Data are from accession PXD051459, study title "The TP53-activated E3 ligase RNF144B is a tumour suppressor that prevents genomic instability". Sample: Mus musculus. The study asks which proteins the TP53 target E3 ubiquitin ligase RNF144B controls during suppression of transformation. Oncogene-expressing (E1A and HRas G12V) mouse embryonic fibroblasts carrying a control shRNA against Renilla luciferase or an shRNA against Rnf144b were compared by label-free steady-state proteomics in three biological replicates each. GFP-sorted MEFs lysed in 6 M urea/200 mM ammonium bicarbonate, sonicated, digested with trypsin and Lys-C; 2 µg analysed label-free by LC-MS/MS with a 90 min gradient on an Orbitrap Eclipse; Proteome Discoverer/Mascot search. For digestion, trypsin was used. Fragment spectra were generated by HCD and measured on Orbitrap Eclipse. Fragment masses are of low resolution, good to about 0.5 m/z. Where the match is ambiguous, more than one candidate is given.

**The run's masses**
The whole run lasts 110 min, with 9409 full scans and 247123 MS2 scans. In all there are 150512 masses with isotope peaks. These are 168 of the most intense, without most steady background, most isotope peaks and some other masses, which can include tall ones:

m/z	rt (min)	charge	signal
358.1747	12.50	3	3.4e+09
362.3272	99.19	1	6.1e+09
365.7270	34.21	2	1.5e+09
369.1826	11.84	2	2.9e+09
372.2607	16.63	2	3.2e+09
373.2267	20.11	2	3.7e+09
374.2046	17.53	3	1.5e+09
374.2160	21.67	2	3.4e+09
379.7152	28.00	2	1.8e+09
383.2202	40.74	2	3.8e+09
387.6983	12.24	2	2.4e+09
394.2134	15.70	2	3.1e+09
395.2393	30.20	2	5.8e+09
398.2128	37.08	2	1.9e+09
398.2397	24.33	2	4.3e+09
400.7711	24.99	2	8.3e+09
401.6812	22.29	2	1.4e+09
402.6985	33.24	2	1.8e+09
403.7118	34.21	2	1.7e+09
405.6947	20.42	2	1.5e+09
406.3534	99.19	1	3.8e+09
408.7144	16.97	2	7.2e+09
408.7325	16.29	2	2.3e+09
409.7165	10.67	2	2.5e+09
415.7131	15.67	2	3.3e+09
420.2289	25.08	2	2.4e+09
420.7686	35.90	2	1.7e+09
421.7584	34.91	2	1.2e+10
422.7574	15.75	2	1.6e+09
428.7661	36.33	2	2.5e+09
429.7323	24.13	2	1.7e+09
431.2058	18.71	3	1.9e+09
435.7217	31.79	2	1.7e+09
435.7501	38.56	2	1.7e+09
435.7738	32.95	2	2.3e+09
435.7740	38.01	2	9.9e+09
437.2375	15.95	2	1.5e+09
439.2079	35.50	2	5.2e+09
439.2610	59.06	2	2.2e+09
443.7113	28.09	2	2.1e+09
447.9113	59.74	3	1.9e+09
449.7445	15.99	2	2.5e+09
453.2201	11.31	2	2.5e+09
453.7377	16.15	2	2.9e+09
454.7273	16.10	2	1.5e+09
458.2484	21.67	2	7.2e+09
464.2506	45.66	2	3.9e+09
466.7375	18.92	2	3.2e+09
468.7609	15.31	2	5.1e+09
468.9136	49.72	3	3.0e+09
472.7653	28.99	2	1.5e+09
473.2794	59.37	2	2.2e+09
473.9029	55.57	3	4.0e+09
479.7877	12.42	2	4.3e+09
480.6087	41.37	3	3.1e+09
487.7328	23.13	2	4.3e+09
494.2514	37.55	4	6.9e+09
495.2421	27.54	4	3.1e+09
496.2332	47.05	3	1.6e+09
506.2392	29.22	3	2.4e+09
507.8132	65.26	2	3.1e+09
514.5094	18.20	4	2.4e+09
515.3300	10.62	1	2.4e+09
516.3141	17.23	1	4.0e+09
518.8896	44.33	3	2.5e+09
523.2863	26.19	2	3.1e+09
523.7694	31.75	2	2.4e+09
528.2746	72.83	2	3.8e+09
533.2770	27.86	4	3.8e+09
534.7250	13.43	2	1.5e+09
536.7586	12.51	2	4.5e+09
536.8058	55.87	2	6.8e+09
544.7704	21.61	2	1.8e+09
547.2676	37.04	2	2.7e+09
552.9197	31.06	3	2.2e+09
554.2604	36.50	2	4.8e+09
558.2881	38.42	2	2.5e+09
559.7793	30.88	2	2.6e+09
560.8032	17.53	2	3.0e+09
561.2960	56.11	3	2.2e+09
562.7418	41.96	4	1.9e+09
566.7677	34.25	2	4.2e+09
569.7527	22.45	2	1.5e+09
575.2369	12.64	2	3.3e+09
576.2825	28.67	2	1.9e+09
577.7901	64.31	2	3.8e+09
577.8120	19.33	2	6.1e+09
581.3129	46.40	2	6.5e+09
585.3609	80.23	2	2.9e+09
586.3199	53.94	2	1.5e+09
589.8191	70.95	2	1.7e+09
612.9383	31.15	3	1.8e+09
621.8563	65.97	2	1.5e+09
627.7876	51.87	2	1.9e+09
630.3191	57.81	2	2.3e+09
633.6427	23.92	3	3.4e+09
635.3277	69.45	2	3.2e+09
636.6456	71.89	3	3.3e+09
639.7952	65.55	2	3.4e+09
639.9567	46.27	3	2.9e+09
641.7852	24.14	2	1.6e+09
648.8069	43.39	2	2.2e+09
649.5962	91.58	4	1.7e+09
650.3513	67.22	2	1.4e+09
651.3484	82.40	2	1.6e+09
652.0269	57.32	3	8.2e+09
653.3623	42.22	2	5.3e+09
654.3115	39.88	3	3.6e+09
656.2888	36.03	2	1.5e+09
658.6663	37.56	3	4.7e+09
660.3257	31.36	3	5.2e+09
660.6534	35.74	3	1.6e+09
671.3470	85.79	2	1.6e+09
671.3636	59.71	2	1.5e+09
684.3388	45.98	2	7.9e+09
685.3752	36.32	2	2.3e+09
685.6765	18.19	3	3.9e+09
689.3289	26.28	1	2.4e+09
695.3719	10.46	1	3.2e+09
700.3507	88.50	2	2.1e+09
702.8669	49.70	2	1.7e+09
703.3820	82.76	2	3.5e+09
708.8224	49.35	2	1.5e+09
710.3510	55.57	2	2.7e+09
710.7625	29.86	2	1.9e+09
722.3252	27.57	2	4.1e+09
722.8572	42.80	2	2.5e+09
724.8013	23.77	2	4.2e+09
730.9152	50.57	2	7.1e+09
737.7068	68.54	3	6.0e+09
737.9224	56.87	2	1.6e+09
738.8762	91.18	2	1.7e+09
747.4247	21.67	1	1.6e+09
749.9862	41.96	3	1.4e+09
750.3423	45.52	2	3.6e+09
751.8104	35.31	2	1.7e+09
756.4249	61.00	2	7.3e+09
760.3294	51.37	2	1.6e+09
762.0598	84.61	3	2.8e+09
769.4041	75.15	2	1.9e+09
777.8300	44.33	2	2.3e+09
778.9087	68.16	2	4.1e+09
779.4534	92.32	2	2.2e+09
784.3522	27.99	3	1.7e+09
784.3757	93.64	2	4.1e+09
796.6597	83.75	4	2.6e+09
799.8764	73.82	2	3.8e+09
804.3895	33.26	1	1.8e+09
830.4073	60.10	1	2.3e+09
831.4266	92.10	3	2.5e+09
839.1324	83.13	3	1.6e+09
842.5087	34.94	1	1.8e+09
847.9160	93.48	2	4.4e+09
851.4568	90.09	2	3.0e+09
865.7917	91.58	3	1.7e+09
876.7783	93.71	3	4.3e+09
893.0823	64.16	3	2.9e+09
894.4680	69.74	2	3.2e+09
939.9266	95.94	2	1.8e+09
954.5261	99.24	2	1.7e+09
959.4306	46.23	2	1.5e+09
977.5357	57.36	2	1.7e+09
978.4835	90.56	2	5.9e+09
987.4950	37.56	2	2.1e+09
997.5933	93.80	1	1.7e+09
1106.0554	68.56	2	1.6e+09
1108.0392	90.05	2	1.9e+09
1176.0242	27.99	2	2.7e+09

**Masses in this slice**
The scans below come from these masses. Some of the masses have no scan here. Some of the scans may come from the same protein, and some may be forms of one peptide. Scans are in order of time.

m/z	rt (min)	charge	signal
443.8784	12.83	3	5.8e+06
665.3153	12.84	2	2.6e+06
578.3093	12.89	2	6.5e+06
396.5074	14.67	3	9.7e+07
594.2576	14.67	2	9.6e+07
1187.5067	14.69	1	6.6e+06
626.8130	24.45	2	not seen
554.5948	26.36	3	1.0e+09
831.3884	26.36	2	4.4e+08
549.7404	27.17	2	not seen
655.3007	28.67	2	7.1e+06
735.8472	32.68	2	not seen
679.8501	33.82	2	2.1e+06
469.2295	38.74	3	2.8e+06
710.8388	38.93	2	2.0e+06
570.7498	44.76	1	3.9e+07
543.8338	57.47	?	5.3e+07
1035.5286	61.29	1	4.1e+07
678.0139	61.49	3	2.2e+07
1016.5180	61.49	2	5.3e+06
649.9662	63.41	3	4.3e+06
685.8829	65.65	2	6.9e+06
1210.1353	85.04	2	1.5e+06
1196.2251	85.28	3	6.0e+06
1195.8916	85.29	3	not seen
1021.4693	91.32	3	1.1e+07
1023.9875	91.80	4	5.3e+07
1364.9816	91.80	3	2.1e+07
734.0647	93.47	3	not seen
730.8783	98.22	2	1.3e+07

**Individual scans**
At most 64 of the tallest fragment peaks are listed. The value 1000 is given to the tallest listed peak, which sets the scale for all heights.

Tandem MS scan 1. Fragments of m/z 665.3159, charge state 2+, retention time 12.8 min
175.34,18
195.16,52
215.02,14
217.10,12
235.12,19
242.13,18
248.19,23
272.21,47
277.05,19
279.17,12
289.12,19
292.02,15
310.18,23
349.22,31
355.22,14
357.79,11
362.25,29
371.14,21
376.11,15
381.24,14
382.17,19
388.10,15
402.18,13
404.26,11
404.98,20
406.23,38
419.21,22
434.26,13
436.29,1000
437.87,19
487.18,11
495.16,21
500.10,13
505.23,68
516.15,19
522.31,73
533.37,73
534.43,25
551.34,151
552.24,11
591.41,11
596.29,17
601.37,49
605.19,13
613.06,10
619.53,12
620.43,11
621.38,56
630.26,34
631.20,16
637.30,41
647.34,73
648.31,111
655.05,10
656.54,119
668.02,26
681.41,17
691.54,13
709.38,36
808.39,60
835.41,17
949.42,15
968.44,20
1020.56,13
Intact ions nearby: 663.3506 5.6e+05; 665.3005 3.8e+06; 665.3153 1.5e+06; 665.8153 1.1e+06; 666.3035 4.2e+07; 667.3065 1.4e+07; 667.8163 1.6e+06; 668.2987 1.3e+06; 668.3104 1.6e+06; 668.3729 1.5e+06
Matched peaks:
248.19  y2 +TK
362.25  y3 +N
522.31  y4 +C(cam)
621.38  y5 +V
195.16  b2 +HG
310.18  b3 +D
495.16  b5 +AN
709.38  b7 +TI
808.39  b8 +V
505.23  y4-NH3
656.54  precursor-H2O++
Ranked matches:
#1 HGDANTIVC(cam)NTK [99%]
Protein: Galectin-1 (Lgals1, P16045)

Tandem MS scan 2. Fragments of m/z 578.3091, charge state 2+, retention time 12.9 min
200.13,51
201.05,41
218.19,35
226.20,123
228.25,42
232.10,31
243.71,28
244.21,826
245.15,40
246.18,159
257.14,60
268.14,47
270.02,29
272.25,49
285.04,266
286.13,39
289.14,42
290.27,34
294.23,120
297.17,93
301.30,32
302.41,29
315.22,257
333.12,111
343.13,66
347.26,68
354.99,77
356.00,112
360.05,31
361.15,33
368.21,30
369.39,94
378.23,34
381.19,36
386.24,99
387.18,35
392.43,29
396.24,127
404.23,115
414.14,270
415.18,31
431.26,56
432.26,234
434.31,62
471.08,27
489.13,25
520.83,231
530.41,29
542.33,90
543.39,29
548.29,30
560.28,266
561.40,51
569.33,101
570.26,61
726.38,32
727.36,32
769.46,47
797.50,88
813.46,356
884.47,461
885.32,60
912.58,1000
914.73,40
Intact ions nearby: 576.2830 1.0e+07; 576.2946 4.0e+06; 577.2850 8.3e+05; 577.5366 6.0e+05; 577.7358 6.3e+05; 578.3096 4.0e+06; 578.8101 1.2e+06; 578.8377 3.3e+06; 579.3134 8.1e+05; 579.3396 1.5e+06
Matched peaks:
244.21  y2 +PK
813.46  y9
520.83  y11++ +AR
912.58  b10
226.20  y2-H2O
315.22  a3
569.33  precursor-H2O++
Ranked matches:
#1 DARPASSAGVPK [90%]
Protein: Tetratricopeptide repeat protein 9A (Ttc9, Q3V038)

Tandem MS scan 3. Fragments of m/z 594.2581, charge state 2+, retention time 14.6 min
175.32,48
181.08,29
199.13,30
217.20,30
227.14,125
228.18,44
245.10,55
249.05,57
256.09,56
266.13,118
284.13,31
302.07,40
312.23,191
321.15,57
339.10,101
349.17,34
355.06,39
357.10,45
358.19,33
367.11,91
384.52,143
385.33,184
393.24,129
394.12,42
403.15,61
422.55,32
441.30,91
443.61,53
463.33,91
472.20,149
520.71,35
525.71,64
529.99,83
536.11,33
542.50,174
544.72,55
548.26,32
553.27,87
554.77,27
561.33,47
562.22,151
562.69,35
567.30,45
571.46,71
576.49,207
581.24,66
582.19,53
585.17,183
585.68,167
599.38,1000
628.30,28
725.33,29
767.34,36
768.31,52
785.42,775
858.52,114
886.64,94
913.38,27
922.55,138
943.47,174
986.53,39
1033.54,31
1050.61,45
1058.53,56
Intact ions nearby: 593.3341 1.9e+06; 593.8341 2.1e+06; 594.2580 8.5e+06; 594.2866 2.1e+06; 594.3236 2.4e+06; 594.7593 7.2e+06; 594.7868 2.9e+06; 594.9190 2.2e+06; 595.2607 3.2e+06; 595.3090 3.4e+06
Matched peaks:
175.32  y1 +R
312.23  y2 +H
441.30  y3 +E
542.50  y4 +T
599.38  y5 +G
785.42  y6 +W
393.24  y6++
886.64  y7 +T
943.47  y8 +G
472.20  y8++
1058.53  y9 +D
529.99  y9++
245.10  b2 +ED
302.07  b3 +G
403.15  b4 +T
767.34  y6-H2O
463.33  y8-H2O++
227.14  b2-H2O
284.13  b3-H2O
385.33  b4-H2O
628.30  b6-H2O
217.20  a2
561.33  a5
585.17  precursor-H2O++
Ranked matches:
#1 EDGTWGTEHR [99%]
Protein: Galectin-1 (Lgals1, P16045)

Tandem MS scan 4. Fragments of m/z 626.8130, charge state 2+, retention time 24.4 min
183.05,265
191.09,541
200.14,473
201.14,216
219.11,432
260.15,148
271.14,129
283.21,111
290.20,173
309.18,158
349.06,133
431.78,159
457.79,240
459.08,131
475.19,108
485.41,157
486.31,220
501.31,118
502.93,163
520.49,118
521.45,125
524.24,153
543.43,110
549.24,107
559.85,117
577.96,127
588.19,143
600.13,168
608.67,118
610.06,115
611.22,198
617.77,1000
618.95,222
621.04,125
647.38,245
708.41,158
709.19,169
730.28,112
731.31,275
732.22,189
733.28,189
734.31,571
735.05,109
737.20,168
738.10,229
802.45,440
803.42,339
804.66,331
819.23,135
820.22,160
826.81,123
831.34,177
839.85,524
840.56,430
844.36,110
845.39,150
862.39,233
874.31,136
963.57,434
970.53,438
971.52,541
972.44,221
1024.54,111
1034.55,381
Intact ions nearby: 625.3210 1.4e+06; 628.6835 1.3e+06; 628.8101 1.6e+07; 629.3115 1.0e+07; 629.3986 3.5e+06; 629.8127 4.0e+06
Matched peaks:
260.15  y2 +LK
647.38  y6
734.31  y7 +S
862.39  y8 +Q
431.78  y8++
963.57  y9 +T
1034.55  y10 +A
219.11  b2 +AF
290.20  b3 +A
486.31  y4-NH3
845.39  y8-NH3
501.31  b5-H2O
191.09  a2
617.77  precursor-H2O++
Ranked matches:
#1 AFATQSGSQDLK [99%]
Protein: Early growth response protein 1 (Egr1, P08046)

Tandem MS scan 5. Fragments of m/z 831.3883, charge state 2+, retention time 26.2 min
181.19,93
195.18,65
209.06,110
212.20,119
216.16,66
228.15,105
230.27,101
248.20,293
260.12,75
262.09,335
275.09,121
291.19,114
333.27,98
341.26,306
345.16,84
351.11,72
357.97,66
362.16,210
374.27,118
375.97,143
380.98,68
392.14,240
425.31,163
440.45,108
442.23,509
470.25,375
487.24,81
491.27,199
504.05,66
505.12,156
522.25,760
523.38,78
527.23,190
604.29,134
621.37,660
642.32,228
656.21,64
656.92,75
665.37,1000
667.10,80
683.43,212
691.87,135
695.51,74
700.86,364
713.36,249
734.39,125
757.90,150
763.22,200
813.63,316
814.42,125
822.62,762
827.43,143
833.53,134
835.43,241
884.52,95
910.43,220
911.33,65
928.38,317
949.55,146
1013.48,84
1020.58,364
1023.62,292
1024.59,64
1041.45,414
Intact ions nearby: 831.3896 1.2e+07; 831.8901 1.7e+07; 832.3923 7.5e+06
Compared with scan 1, the neutral mass is about 332.14 Da heavier. Recurring here: scan 1's y2, y3, y4 and y5. Shifted by that mass: scan 1's b2 to 527.23 (b5 here), b3 to 642.32 (b6 here), b5 to 827.43 (b8 here), b7 to 1041.45 (b10 here).
Matched peaks:
248.20  y2 +TK
362.16  y3 +N
522.25  y4 +C(cam)
621.37  y5 +V
734.39  y6 +I
835.43  y7 +T
949.55  y8 +N
1020.58  y9 +A
665.37  y12++ +HGD
700.86  y13++ +A
757.90  y14++ +N
262.09  b2 +FN
333.27  b3 +A
470.25  b4 +H
527.23  b5 +G
642.32  b6 +D
713.36  b7 +A
827.43  b8 +N
928.38  b9 +T
1041.45  b10 +I
345.16  y3-NH3
604.29  y5-NH3
910.43  b9-H2O
442.23  a4
1013.48  a10
822.62  precursor-H2O++
523.38  y4 isotope
Ranked matches:
#1 FNAHGDANTIVC(cam)NTK [99%]
Protein: Galectin-1 (Lgals1, P16045)

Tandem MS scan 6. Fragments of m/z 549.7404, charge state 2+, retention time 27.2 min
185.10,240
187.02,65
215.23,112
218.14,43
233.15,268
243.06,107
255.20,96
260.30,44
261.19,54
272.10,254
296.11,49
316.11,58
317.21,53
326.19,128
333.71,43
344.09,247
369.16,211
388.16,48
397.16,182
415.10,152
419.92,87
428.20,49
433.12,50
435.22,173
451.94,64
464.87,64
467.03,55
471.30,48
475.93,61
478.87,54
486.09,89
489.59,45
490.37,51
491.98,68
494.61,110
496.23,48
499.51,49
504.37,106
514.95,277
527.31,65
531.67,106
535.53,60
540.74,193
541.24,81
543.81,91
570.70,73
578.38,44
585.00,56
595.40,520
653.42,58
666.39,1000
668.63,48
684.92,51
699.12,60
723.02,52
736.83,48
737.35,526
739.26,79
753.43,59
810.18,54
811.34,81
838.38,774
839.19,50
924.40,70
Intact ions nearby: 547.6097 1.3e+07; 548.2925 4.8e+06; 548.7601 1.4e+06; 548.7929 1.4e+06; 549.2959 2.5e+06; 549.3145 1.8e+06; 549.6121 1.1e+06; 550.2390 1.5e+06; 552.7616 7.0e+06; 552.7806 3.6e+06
Matched peaks:
272.10  y2 +PR
435.22  y3 +Y
595.40  y4 +C(cam)
666.39  y5 +A
737.35  y6 +A
369.16  y6++
838.38  y7 +T
419.92  y7++
261.19  b2 +EM
433.12  b4 +TA
504.37  b5 +A
924.40  b8 +C(cam)YP
255.20  y2-NH3
243.06  b2-H2O
344.09  b3-H2O
415.10  b4-H2O
486.09  b5-H2O
233.15  a2
540.74  precursor-H2O++
839.19  y7 isotope
Ranked matches:
#1 EMTAAC(cam)YPR [99%]
Protein: DNA mismatch repair protein Mlh1 (Mlh1, Q9JK91)

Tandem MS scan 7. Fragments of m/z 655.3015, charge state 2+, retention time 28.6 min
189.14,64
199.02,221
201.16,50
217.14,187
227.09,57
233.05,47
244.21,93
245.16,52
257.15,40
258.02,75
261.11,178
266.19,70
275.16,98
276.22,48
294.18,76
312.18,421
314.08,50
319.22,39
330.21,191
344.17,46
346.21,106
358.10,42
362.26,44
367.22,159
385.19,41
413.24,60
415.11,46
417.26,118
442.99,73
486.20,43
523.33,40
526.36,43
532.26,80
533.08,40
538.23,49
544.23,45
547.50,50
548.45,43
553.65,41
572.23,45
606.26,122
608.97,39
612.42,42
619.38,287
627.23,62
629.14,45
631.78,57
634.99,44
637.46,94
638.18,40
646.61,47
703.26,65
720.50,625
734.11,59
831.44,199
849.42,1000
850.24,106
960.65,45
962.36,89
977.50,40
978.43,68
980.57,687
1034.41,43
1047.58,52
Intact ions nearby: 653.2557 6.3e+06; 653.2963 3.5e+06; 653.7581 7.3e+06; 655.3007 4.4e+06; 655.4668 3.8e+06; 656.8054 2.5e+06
Matched peaks:
275.16  y2 +QK
346.21  y3 +A
417.26  y4 +A
532.26  y5 +D
619.38  y6 +S
720.50  y7 +T
849.42  y8 +E
980.57  y9 +M
217.14  b2 +ES
330.21  b3 +L
257.15  y2-H2O
703.26  y7-NH3
831.44  y8-H2O
962.36  y9-H2O
199.02  b2-H2O
312.18  b3-H2O
572.23  b5-H2O
189.14  a2
850.24  y8 isotope
Ranked matches:
#1 ESLMETSDAAQK [99%]
Protein: DNA mismatch repair protein Mlh1 (Mlh1, Q9JK91)

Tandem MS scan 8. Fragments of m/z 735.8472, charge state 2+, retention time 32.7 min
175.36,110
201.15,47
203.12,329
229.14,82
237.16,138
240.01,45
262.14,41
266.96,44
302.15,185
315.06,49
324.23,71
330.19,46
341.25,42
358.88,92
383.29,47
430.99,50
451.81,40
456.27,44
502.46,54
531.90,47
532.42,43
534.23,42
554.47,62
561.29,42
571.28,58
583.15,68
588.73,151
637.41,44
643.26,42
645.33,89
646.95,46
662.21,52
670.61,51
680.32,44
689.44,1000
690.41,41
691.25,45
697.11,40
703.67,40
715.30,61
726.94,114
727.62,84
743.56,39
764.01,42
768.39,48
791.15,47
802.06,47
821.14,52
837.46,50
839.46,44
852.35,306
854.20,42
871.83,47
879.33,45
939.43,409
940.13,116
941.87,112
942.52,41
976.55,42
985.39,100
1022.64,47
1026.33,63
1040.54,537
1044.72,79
Matched peaks:
689.44  y6
852.35  y7 +Y
939.43  y8 +S
1040.54  y9 +T
203.12  b2 +AM
302.15  b3 +V
532.42  b5 +ET
879.33  b8 +SYP
1022.64  y9-H2O
175.36  y1 or a2
726.94  precursor-H2O++
690.41  y6 isotope
Ranked matches:
#1 AMVETSYPSQTTR [99%]
Protein: Early growth response protein 1 (Egr1, P08046)

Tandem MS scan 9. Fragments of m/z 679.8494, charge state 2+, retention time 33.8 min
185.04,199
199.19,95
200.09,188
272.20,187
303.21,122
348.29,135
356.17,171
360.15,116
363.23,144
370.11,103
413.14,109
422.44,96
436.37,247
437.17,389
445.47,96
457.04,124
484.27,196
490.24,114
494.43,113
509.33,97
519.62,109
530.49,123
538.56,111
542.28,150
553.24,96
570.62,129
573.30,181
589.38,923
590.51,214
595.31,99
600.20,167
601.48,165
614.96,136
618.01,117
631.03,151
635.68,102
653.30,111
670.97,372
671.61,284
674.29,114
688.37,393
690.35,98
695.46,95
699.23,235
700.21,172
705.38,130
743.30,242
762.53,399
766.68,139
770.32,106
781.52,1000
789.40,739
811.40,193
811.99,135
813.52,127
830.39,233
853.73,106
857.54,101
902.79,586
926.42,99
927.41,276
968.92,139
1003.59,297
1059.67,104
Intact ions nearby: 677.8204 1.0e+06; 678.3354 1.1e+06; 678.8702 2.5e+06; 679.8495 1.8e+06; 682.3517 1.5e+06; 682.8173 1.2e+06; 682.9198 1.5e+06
Matched peaks:
363.23  y3 +TSR
589.38  y5 +PE
688.37  y6 +V
789.40  y7 +T
902.79  y8 +L
1003.59  y9 +T
185.04  b2 +PS
356.17  b4 +GN
457.04  b5 +T
770.32  b8 +LTV
553.24  b6-NH3
653.30  b7-H2O
670.97  precursor-H2O++
590.51  y5 isotope
Ranked matches:
#1 PSGNTLTVPETSR [99%]
Protein: Lysine-specific demethylase 6A (Kdm6a, O70546)

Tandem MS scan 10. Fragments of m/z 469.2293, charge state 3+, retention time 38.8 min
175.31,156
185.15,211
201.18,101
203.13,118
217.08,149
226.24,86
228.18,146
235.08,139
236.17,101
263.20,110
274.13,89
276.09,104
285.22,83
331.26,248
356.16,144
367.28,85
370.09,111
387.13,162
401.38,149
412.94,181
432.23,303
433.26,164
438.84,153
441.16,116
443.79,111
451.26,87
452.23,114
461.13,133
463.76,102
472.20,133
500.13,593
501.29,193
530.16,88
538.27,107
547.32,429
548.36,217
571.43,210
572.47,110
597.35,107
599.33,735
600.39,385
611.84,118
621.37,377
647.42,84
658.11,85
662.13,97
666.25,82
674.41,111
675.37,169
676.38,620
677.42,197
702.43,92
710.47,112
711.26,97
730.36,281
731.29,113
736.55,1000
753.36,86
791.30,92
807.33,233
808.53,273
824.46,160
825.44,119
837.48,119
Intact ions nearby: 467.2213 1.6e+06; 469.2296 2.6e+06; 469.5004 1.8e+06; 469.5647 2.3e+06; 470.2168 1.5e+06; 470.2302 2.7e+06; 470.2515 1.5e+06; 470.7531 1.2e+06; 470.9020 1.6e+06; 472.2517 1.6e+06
Matched peaks:
331.26  y3 +GVR
432.23  y4 +T
547.32  y5 +D
676.38  y6 +E
807.33  y7 +M
387.13  b3 +DRD
500.13  b4 +L
599.33  b5 +V
730.36  b6 +M
538.27  b9++ +EDT
274.13  y2 or y5++
501.29  b4 isotope
600.39  b5 isotope
677.42  y6 isotope
731.29  b6 isotope
Ranked matches:
#1 DRDLVMEDTGVR [99%]
Protein: Nucleolar GTP-binding protein 2 (Gnl2, Q99LH1)

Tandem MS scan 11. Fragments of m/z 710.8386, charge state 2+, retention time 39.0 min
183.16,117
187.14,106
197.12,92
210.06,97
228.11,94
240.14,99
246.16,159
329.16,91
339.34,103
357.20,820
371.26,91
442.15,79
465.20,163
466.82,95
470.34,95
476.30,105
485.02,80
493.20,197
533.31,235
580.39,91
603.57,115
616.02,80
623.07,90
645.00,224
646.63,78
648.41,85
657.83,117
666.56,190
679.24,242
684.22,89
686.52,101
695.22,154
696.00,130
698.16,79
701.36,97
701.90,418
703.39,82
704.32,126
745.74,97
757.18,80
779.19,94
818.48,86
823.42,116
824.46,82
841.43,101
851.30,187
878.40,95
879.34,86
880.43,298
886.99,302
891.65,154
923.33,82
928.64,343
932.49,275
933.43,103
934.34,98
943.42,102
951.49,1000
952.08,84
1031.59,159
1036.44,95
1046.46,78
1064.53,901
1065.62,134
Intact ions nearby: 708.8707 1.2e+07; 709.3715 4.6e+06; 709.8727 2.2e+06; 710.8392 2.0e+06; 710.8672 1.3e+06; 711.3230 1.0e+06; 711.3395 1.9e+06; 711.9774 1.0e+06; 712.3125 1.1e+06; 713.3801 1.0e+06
Matched peaks:
357.20  y3 +PLK
470.34  y4 +L
841.43  y7 +DQQ
928.64  y8 +S
493.20  b4
695.22  b6 +SD
823.42  b7 +Q
951.49  b8 +Q
1064.53  b9 +L
646.63  y11-H2O++
210.06  b2-NH3
1046.46  b9-H2O
465.20  a4 or y8++
476.30  b4-NH3 or b8++
580.39  b5 or y5-H2O
701.90  precursor-H2O++
Ranked matches:
#1 (pyro)-QDEHSDQQLPLK [99%]
Protein: Protein ELYS (Ahctf1, Q8CJF7)

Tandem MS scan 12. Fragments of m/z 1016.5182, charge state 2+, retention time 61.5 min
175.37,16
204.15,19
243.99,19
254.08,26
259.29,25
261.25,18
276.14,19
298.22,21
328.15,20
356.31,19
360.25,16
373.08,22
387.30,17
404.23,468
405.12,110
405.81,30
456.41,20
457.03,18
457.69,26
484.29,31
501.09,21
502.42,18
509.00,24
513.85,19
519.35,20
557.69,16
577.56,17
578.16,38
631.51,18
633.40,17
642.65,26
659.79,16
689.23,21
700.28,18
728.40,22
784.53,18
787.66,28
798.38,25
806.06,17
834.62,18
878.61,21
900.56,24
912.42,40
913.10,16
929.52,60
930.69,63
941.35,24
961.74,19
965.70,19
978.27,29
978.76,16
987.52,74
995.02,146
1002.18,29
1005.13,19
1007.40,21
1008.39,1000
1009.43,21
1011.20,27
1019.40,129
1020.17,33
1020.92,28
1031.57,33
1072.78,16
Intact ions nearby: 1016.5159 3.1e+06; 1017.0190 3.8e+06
Matched peaks:
404.23  y4
878.61  y8
254.08  b2 +RP
484.29  b4 +TE
728.40  b6 +LM
259.29  y2-NH3
798.38  b7-NH3
912.42  b8-NH3
456.41  a4
405.12  y4 isotope
Ranked matches:
#1 RPTELMSNPQFIVDGATR [99%]
Protein: Calpain-1 catalytic subunit (Capn1, O35350)

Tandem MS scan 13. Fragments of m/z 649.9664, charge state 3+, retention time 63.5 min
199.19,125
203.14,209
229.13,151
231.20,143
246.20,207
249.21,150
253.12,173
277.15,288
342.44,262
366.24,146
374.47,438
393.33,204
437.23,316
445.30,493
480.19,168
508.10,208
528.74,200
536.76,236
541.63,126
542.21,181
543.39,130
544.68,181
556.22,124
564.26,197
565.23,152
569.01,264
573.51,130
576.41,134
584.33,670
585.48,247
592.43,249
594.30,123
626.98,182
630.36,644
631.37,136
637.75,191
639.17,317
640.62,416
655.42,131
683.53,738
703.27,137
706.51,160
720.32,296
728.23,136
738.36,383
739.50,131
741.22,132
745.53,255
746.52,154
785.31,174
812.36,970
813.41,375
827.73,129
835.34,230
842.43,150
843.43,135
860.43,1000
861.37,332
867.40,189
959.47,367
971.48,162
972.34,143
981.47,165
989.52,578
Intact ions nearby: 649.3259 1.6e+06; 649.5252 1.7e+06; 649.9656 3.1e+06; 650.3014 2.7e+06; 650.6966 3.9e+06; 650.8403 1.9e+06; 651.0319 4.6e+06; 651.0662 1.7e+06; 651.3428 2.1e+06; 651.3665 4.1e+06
Matched peaks:
246.20  y2 +AR
445.30  y5 +AGA
630.36  y7 +GQ
745.53  y8 +D
860.43  y9 +N(deam)
989.52  y10 +E
569.01  y11++ +F
253.12  b2 +HD
366.24  b3 +I
437.23  b4 +A
584.33  b5 +F
342.44  b6++ +V
812.36  b7 +E
959.47  b8 +F
229.13  y2-NH3
655.42  a6
585.48  b5 isotope
631.37  y7 isotope
746.52  y8 isotope
813.41  b7 isotope
861.37  y9 isotope
Ranked matches:
#1 HDIAFVEFEN(deam)DGQAGAAR [90%]
Protein: U2 small nuclear ribonucleoprotein B'' (Snrpb2, Q9CQI7)

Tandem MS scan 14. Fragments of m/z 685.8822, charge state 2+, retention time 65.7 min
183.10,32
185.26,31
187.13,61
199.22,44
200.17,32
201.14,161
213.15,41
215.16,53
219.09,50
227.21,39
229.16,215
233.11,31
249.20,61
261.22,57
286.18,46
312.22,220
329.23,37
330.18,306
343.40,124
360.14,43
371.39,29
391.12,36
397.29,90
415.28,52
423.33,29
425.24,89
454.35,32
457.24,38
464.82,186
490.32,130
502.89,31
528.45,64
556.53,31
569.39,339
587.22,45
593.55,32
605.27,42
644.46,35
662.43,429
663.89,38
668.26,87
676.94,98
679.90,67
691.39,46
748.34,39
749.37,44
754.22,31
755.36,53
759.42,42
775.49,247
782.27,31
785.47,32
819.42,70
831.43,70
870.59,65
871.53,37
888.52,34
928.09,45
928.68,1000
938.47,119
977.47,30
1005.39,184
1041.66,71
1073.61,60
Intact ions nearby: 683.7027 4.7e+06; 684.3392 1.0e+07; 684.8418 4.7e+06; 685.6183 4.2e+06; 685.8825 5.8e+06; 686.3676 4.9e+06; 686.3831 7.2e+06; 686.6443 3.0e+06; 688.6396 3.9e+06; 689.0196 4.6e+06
Matched peaks:
343.40  y3 +PVK
569.39  y5 +PE
668.26  y6 +V
831.43  y7 +Y
928.68  y8 +P
464.82  y8++
1041.66  y9 +L
229.16  b2 +VE
330.18  b3 +T
454.35  y4-H2O
312.22  b3-H2O
425.24  b4-H2O
201.14  a2
415.28  a4
676.94  precursor-H2O++
Ranked matches:
#1 VETLPYVPEPVK [99%]
Protein: Protein ELYS (Ahctf1, Q8CJF7)

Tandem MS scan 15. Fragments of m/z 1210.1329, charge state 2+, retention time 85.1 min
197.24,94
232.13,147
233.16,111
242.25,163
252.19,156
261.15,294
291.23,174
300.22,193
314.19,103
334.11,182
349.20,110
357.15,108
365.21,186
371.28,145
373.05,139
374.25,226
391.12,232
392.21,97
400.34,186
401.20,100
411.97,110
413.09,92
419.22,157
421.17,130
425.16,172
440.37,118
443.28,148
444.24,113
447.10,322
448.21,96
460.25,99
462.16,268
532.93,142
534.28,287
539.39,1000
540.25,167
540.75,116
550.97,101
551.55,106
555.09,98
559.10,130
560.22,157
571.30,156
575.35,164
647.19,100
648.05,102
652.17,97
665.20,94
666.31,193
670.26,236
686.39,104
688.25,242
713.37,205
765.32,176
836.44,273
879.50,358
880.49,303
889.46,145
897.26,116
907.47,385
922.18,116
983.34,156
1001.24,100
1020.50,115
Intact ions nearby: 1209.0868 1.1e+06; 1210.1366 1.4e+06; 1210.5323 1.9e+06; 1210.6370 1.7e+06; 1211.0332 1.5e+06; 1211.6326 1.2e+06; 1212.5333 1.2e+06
Matched peaks:
371.28  y3 +PVR
539.39  y5 +PA
879.50  y8 +PQD
300.22  b3 +LDA
447.10  b4 +F
560.22  b5 +L
688.25  b6 +Q
419.22  a4
448.21  b4 isotope
540.25  y5 isotope
Ranked matches:
#1 LDAFLQPVSSLGPSQPQDPAPVR [90%]
Protein: DNA mismatch repair protein Mlh1 (Mlh1, Q9JK91)

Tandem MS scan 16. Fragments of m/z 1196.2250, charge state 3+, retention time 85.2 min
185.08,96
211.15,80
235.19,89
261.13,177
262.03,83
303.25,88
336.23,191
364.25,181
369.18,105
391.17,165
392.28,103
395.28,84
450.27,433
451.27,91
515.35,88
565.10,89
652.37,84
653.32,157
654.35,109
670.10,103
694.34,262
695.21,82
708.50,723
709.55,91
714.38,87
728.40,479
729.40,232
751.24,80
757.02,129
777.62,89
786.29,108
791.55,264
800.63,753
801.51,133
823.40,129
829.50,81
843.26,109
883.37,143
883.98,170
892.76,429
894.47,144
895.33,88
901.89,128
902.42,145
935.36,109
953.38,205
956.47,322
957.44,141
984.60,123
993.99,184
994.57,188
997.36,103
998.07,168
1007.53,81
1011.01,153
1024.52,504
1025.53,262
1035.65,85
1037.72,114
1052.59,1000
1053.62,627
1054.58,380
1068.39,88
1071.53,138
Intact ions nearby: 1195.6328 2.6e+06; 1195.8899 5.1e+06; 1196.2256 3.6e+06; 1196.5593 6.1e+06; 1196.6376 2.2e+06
Matched peaks:
303.25  y2 +QR
450.27  y3 +F
728.40  y5 +YD
843.26  y6 +D
956.47  y7 +L
1071.53  y8 +D
653.32  y10++ +SF
993.99  y17++
1037.72  y18++ +S
515.35  b5
953.38  b9
1052.59  b10 +V
708.50  b13++ +PEH
757.02  b14++ +P
800.63  b15++ +S
892.76  b17++ +PS
369.18  b4-NH3
1024.52  y27+++ or a10
451.27  y3 isotope
729.40  y5 isotope
957.44  y7 isotope
1053.62  b10 isotope
Ranked matches:
#1 RSAAEMYGSVPEHPSPSPLLSSSFDLDYDFQR at M+1 [99%]
Protein: Heterogeneous nuclear ribonucleoproteins C1/C2 (Hnrnpc, Q9Z204)

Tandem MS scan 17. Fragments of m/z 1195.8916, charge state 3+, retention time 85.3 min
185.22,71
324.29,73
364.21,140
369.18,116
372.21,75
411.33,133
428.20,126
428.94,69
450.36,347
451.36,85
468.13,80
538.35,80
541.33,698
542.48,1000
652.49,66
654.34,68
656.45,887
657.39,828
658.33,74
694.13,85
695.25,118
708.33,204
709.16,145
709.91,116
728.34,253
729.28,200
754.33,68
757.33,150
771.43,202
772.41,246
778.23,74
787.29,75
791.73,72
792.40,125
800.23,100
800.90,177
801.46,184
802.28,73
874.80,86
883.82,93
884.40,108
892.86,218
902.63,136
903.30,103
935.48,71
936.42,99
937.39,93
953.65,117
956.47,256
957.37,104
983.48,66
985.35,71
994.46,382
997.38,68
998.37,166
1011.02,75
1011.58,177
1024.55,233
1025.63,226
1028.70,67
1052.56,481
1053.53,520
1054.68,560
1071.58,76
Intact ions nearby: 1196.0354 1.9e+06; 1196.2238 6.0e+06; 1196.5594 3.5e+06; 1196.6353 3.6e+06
Matched peaks:
450.36  y3 +FQR
728.34  y5 +YD
956.47  y7 +LD
1071.58  y8 +D
994.46  y17++
1052.56  b10
708.33  b13++ +PEH
892.86  b17++
997.38  b19++ +PL
1028.70  y18-H2O++
369.18  b4-NH3
792.40  b7-NH3
935.48  b9-H2O
936.42  b9-NH3 or y16-H2O++
953.65  b9 or b27+++
1024.55  a10 or y27+++
1053.53  y8-H2O or b20++
451.36  y3 isotope
957.37  y7 isotope
Ranked matches:
#1 RSAAEMYGSVPEHPSPSPLLSSSFDLDYDFQR [90%]
Protein: Heterogeneous nuclear ribonucleoproteins C1/C2 (Hnrnpc, Q9Z204)

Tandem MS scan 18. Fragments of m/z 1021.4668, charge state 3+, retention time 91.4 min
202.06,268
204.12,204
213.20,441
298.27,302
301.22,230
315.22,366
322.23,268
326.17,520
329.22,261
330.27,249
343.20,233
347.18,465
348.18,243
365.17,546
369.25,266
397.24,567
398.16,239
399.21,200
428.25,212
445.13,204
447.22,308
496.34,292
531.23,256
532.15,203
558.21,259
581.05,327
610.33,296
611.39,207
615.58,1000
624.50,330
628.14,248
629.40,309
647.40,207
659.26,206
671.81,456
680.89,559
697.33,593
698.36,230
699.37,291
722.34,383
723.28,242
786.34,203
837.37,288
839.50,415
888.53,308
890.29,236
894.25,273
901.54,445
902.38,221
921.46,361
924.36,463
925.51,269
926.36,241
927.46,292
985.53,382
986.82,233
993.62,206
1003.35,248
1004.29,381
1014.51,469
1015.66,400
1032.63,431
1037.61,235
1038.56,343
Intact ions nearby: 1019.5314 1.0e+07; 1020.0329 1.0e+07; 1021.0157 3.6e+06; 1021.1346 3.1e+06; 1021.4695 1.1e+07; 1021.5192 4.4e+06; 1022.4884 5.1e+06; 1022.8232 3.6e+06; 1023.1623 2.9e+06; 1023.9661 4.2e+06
Matched peaks:
204.12  y2 +GK
447.22  y4 +DQ
610.33  y5 +Y
697.33  y6 +S
927.46  y8 +TE
1014.51  y9 +S
699.37  b6
901.54  b8 +SD
1032.63  b9 +M
581.05  b10++ +Q
624.50  b11++ +S
680.89  b12++ +L
698.36  y6 isotope
902.38  b8 isotope
Ranked matches:
#1 RPNLFASDMQSLLENAEMSTESYDQGK at M+1 [98%]
Protein: Nucleolar GTP-binding protein 2 (Gnl2, Q99LH1)

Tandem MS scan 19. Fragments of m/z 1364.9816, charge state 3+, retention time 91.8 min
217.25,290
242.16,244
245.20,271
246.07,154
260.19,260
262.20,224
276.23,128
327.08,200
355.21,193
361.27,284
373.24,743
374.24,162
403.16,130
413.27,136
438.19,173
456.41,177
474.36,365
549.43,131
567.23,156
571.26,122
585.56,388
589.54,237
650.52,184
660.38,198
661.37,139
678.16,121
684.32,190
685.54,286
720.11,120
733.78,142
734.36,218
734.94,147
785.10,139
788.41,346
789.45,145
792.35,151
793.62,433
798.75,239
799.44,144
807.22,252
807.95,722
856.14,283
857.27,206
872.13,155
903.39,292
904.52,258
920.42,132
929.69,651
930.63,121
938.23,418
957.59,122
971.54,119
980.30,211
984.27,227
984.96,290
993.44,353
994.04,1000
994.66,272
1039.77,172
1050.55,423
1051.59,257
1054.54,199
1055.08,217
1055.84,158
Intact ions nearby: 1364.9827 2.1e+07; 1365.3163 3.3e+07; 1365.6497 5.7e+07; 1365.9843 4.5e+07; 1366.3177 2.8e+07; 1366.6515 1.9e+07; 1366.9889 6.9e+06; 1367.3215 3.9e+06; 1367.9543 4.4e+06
Matched peaks:
260.19  y2 +IK
361.27  y3 +T
474.36  y4 +L
660.38  y6 +AD
788.41  y7 +Q
903.39  y8 +D
1050.55  y9 +F
1054.54  y19++
245.20  b2 +ED
403.16  b4 +GT
585.56  b10++
733.78  b13++ +EPA
856.14  b15++ +FP
929.69  b16++ +F
993.44  b17++ +Q
242.16  y2-H2O
571.26  b5-H2O or y5-H2O
789.45  y7 isotope
1051.59  y9 isotope
Ranked matches:
#1 EDGTWGTEHREPAFPFQPGSITEVC(cam)ITFDQADLTIK [90%]
Protein: Galectin-1 (Lgals1, P16045)

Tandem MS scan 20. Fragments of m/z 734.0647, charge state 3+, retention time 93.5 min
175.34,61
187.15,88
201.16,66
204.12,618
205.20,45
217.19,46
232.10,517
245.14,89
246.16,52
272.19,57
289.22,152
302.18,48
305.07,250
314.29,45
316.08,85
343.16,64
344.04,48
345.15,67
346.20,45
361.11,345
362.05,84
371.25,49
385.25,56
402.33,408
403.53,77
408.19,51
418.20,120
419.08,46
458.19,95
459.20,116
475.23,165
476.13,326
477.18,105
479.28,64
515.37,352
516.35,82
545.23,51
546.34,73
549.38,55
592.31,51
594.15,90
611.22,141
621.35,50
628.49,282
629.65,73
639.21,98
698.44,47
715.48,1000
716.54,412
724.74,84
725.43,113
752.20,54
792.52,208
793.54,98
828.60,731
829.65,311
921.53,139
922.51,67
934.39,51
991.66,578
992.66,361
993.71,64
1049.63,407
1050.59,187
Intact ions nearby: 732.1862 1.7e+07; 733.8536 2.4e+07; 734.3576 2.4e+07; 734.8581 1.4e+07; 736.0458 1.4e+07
Matched peaks: none made
Ranked matches: unidentified

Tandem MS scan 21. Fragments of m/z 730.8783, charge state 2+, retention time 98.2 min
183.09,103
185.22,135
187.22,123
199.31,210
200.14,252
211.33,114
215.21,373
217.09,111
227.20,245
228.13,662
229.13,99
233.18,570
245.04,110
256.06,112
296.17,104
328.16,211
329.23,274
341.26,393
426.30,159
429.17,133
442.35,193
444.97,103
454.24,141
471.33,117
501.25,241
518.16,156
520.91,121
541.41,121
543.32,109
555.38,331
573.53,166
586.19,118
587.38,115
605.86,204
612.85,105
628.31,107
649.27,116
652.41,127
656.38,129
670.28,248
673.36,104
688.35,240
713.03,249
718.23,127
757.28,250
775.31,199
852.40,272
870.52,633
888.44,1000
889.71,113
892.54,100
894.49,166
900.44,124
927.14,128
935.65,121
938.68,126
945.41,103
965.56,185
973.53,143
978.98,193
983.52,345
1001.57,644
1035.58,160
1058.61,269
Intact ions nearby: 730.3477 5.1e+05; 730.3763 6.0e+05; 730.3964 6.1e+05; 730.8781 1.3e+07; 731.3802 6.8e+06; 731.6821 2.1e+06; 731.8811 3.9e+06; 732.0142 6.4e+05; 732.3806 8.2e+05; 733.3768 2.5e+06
Matched peaks:
233.18  y2 +LT
573.53  y5 +LNL
228.13  b3 +GLG
329.23  b4 +T
688.35  b7 +DED
775.31  b8 +S
1001.57  b10 +IL
215.21  y2-H2O
442.35  y4-H2O
426.30  b5-H2O
670.28  b7-H2O
757.28  b8-H2O
983.52  b10-H2O
200.14  a3
973.53  a10
555.38  y5-H2O or b6-H2O
888.44  y8 or b9
Ranked matches:
#1 GLGTDEDSILNLLT [99%]
Protein: Annexin A5 (Anxa5, P48036)

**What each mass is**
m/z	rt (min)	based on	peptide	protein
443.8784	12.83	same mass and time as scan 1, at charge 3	HGDANTIVC(cam)NTK	Lgals1
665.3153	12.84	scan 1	HGDANTIVC(cam)NTK	Lgals1
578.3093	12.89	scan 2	DARPASSAGVPK	Ttc9
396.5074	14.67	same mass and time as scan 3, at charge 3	EDGTWGTEHR	Lgals1
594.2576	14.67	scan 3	EDGTWGTEHR	Lgals1
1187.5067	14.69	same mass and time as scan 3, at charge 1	EDGTWGTEHR	Lgals1
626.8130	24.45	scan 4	AFATQSGSQDLK	Egr1
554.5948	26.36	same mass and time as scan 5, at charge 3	FNAHGDANTIVC(cam)NTK	Lgals1
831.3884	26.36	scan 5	FNAHGDANTIVC(cam)NTK	Lgals1
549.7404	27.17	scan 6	EMTAAC(cam)YPR	Mlh1
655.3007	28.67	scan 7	ESLMETSDAAQK	Mlh1
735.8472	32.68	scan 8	AMVETSYPSQTTR	Egr1
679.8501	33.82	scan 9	PSGNTLTVPETSR	Kdm6a
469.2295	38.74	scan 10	DRDLVMEDTGVR	Gnl2
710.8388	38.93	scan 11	(pyro)-QDEHSDQQLPLK	Ahctf1
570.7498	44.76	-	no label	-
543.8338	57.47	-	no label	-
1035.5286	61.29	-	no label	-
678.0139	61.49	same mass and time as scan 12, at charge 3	RPTELMSNPQFIVDGATR	Capn1
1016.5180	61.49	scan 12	RPTELMSNPQFIVDGATR	Capn1
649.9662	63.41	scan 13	HDIAFVEFEN(deam)DGQAGAAR	Snrpb2
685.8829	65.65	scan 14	VETLPYVPEPVK	Ahctf1
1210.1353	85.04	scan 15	LDAFLQPVSSLGPSQPQDPAPVR	Mlh1
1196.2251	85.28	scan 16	RSAAEMYGSVPEHPSPSPLLSSSFDLDYDFQR at M+1	Hnrnpc
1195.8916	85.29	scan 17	RSAAEMYGSVPEHPSPSPLLSSSFDLDYDFQR	Hnrnpc
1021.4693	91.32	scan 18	RPNLFASDMQSLLENAEMSTESYDQGK at M+1	Gnl2
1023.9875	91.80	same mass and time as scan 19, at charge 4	EDGTWGTEHREPAFPFQPGSITEVC(cam)ITFDQADLTIK	Lgals1
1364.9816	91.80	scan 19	EDGTWGTEHREPAFPFQPGSITEVC(cam)ITFDQADLTIK	Lgals1
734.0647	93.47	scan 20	no label	-
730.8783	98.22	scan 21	GLGTDEDSILNLLT	Anxa5

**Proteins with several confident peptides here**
- Scans 1, 3, 5 and 19: 4 peptides of Galectin-1 (Lgals1, P16045). These scans cover residues 50-100 of its 135 residues.
- Scans 4 and 8: 2 peptides of Early growth response protein 1 (Egr1, P08046). These scans cover residues 112-124 and 292-303 of its 533 residues.
- Scans 6, 7 and 15: 3 peptides of DNA mismatch repair protein Mlh1 (Mlh1, Q9JK91). These scans cover residues 393-415, 452-463 and 493-501 of its 760 residues.
- Scans 10 and 18: 2 peptides of Nucleolar GTP-binding protein 2 (Gnl2, Q99LH1). These scans cover residues 152-190 of its 728 residues.
- Scans 11 and 14: 2 peptides of Protein ELYS (Ahctf1, Q8CJF7). These scans cover residues 1650-1661 and 1907-1918 of its 2243 residues.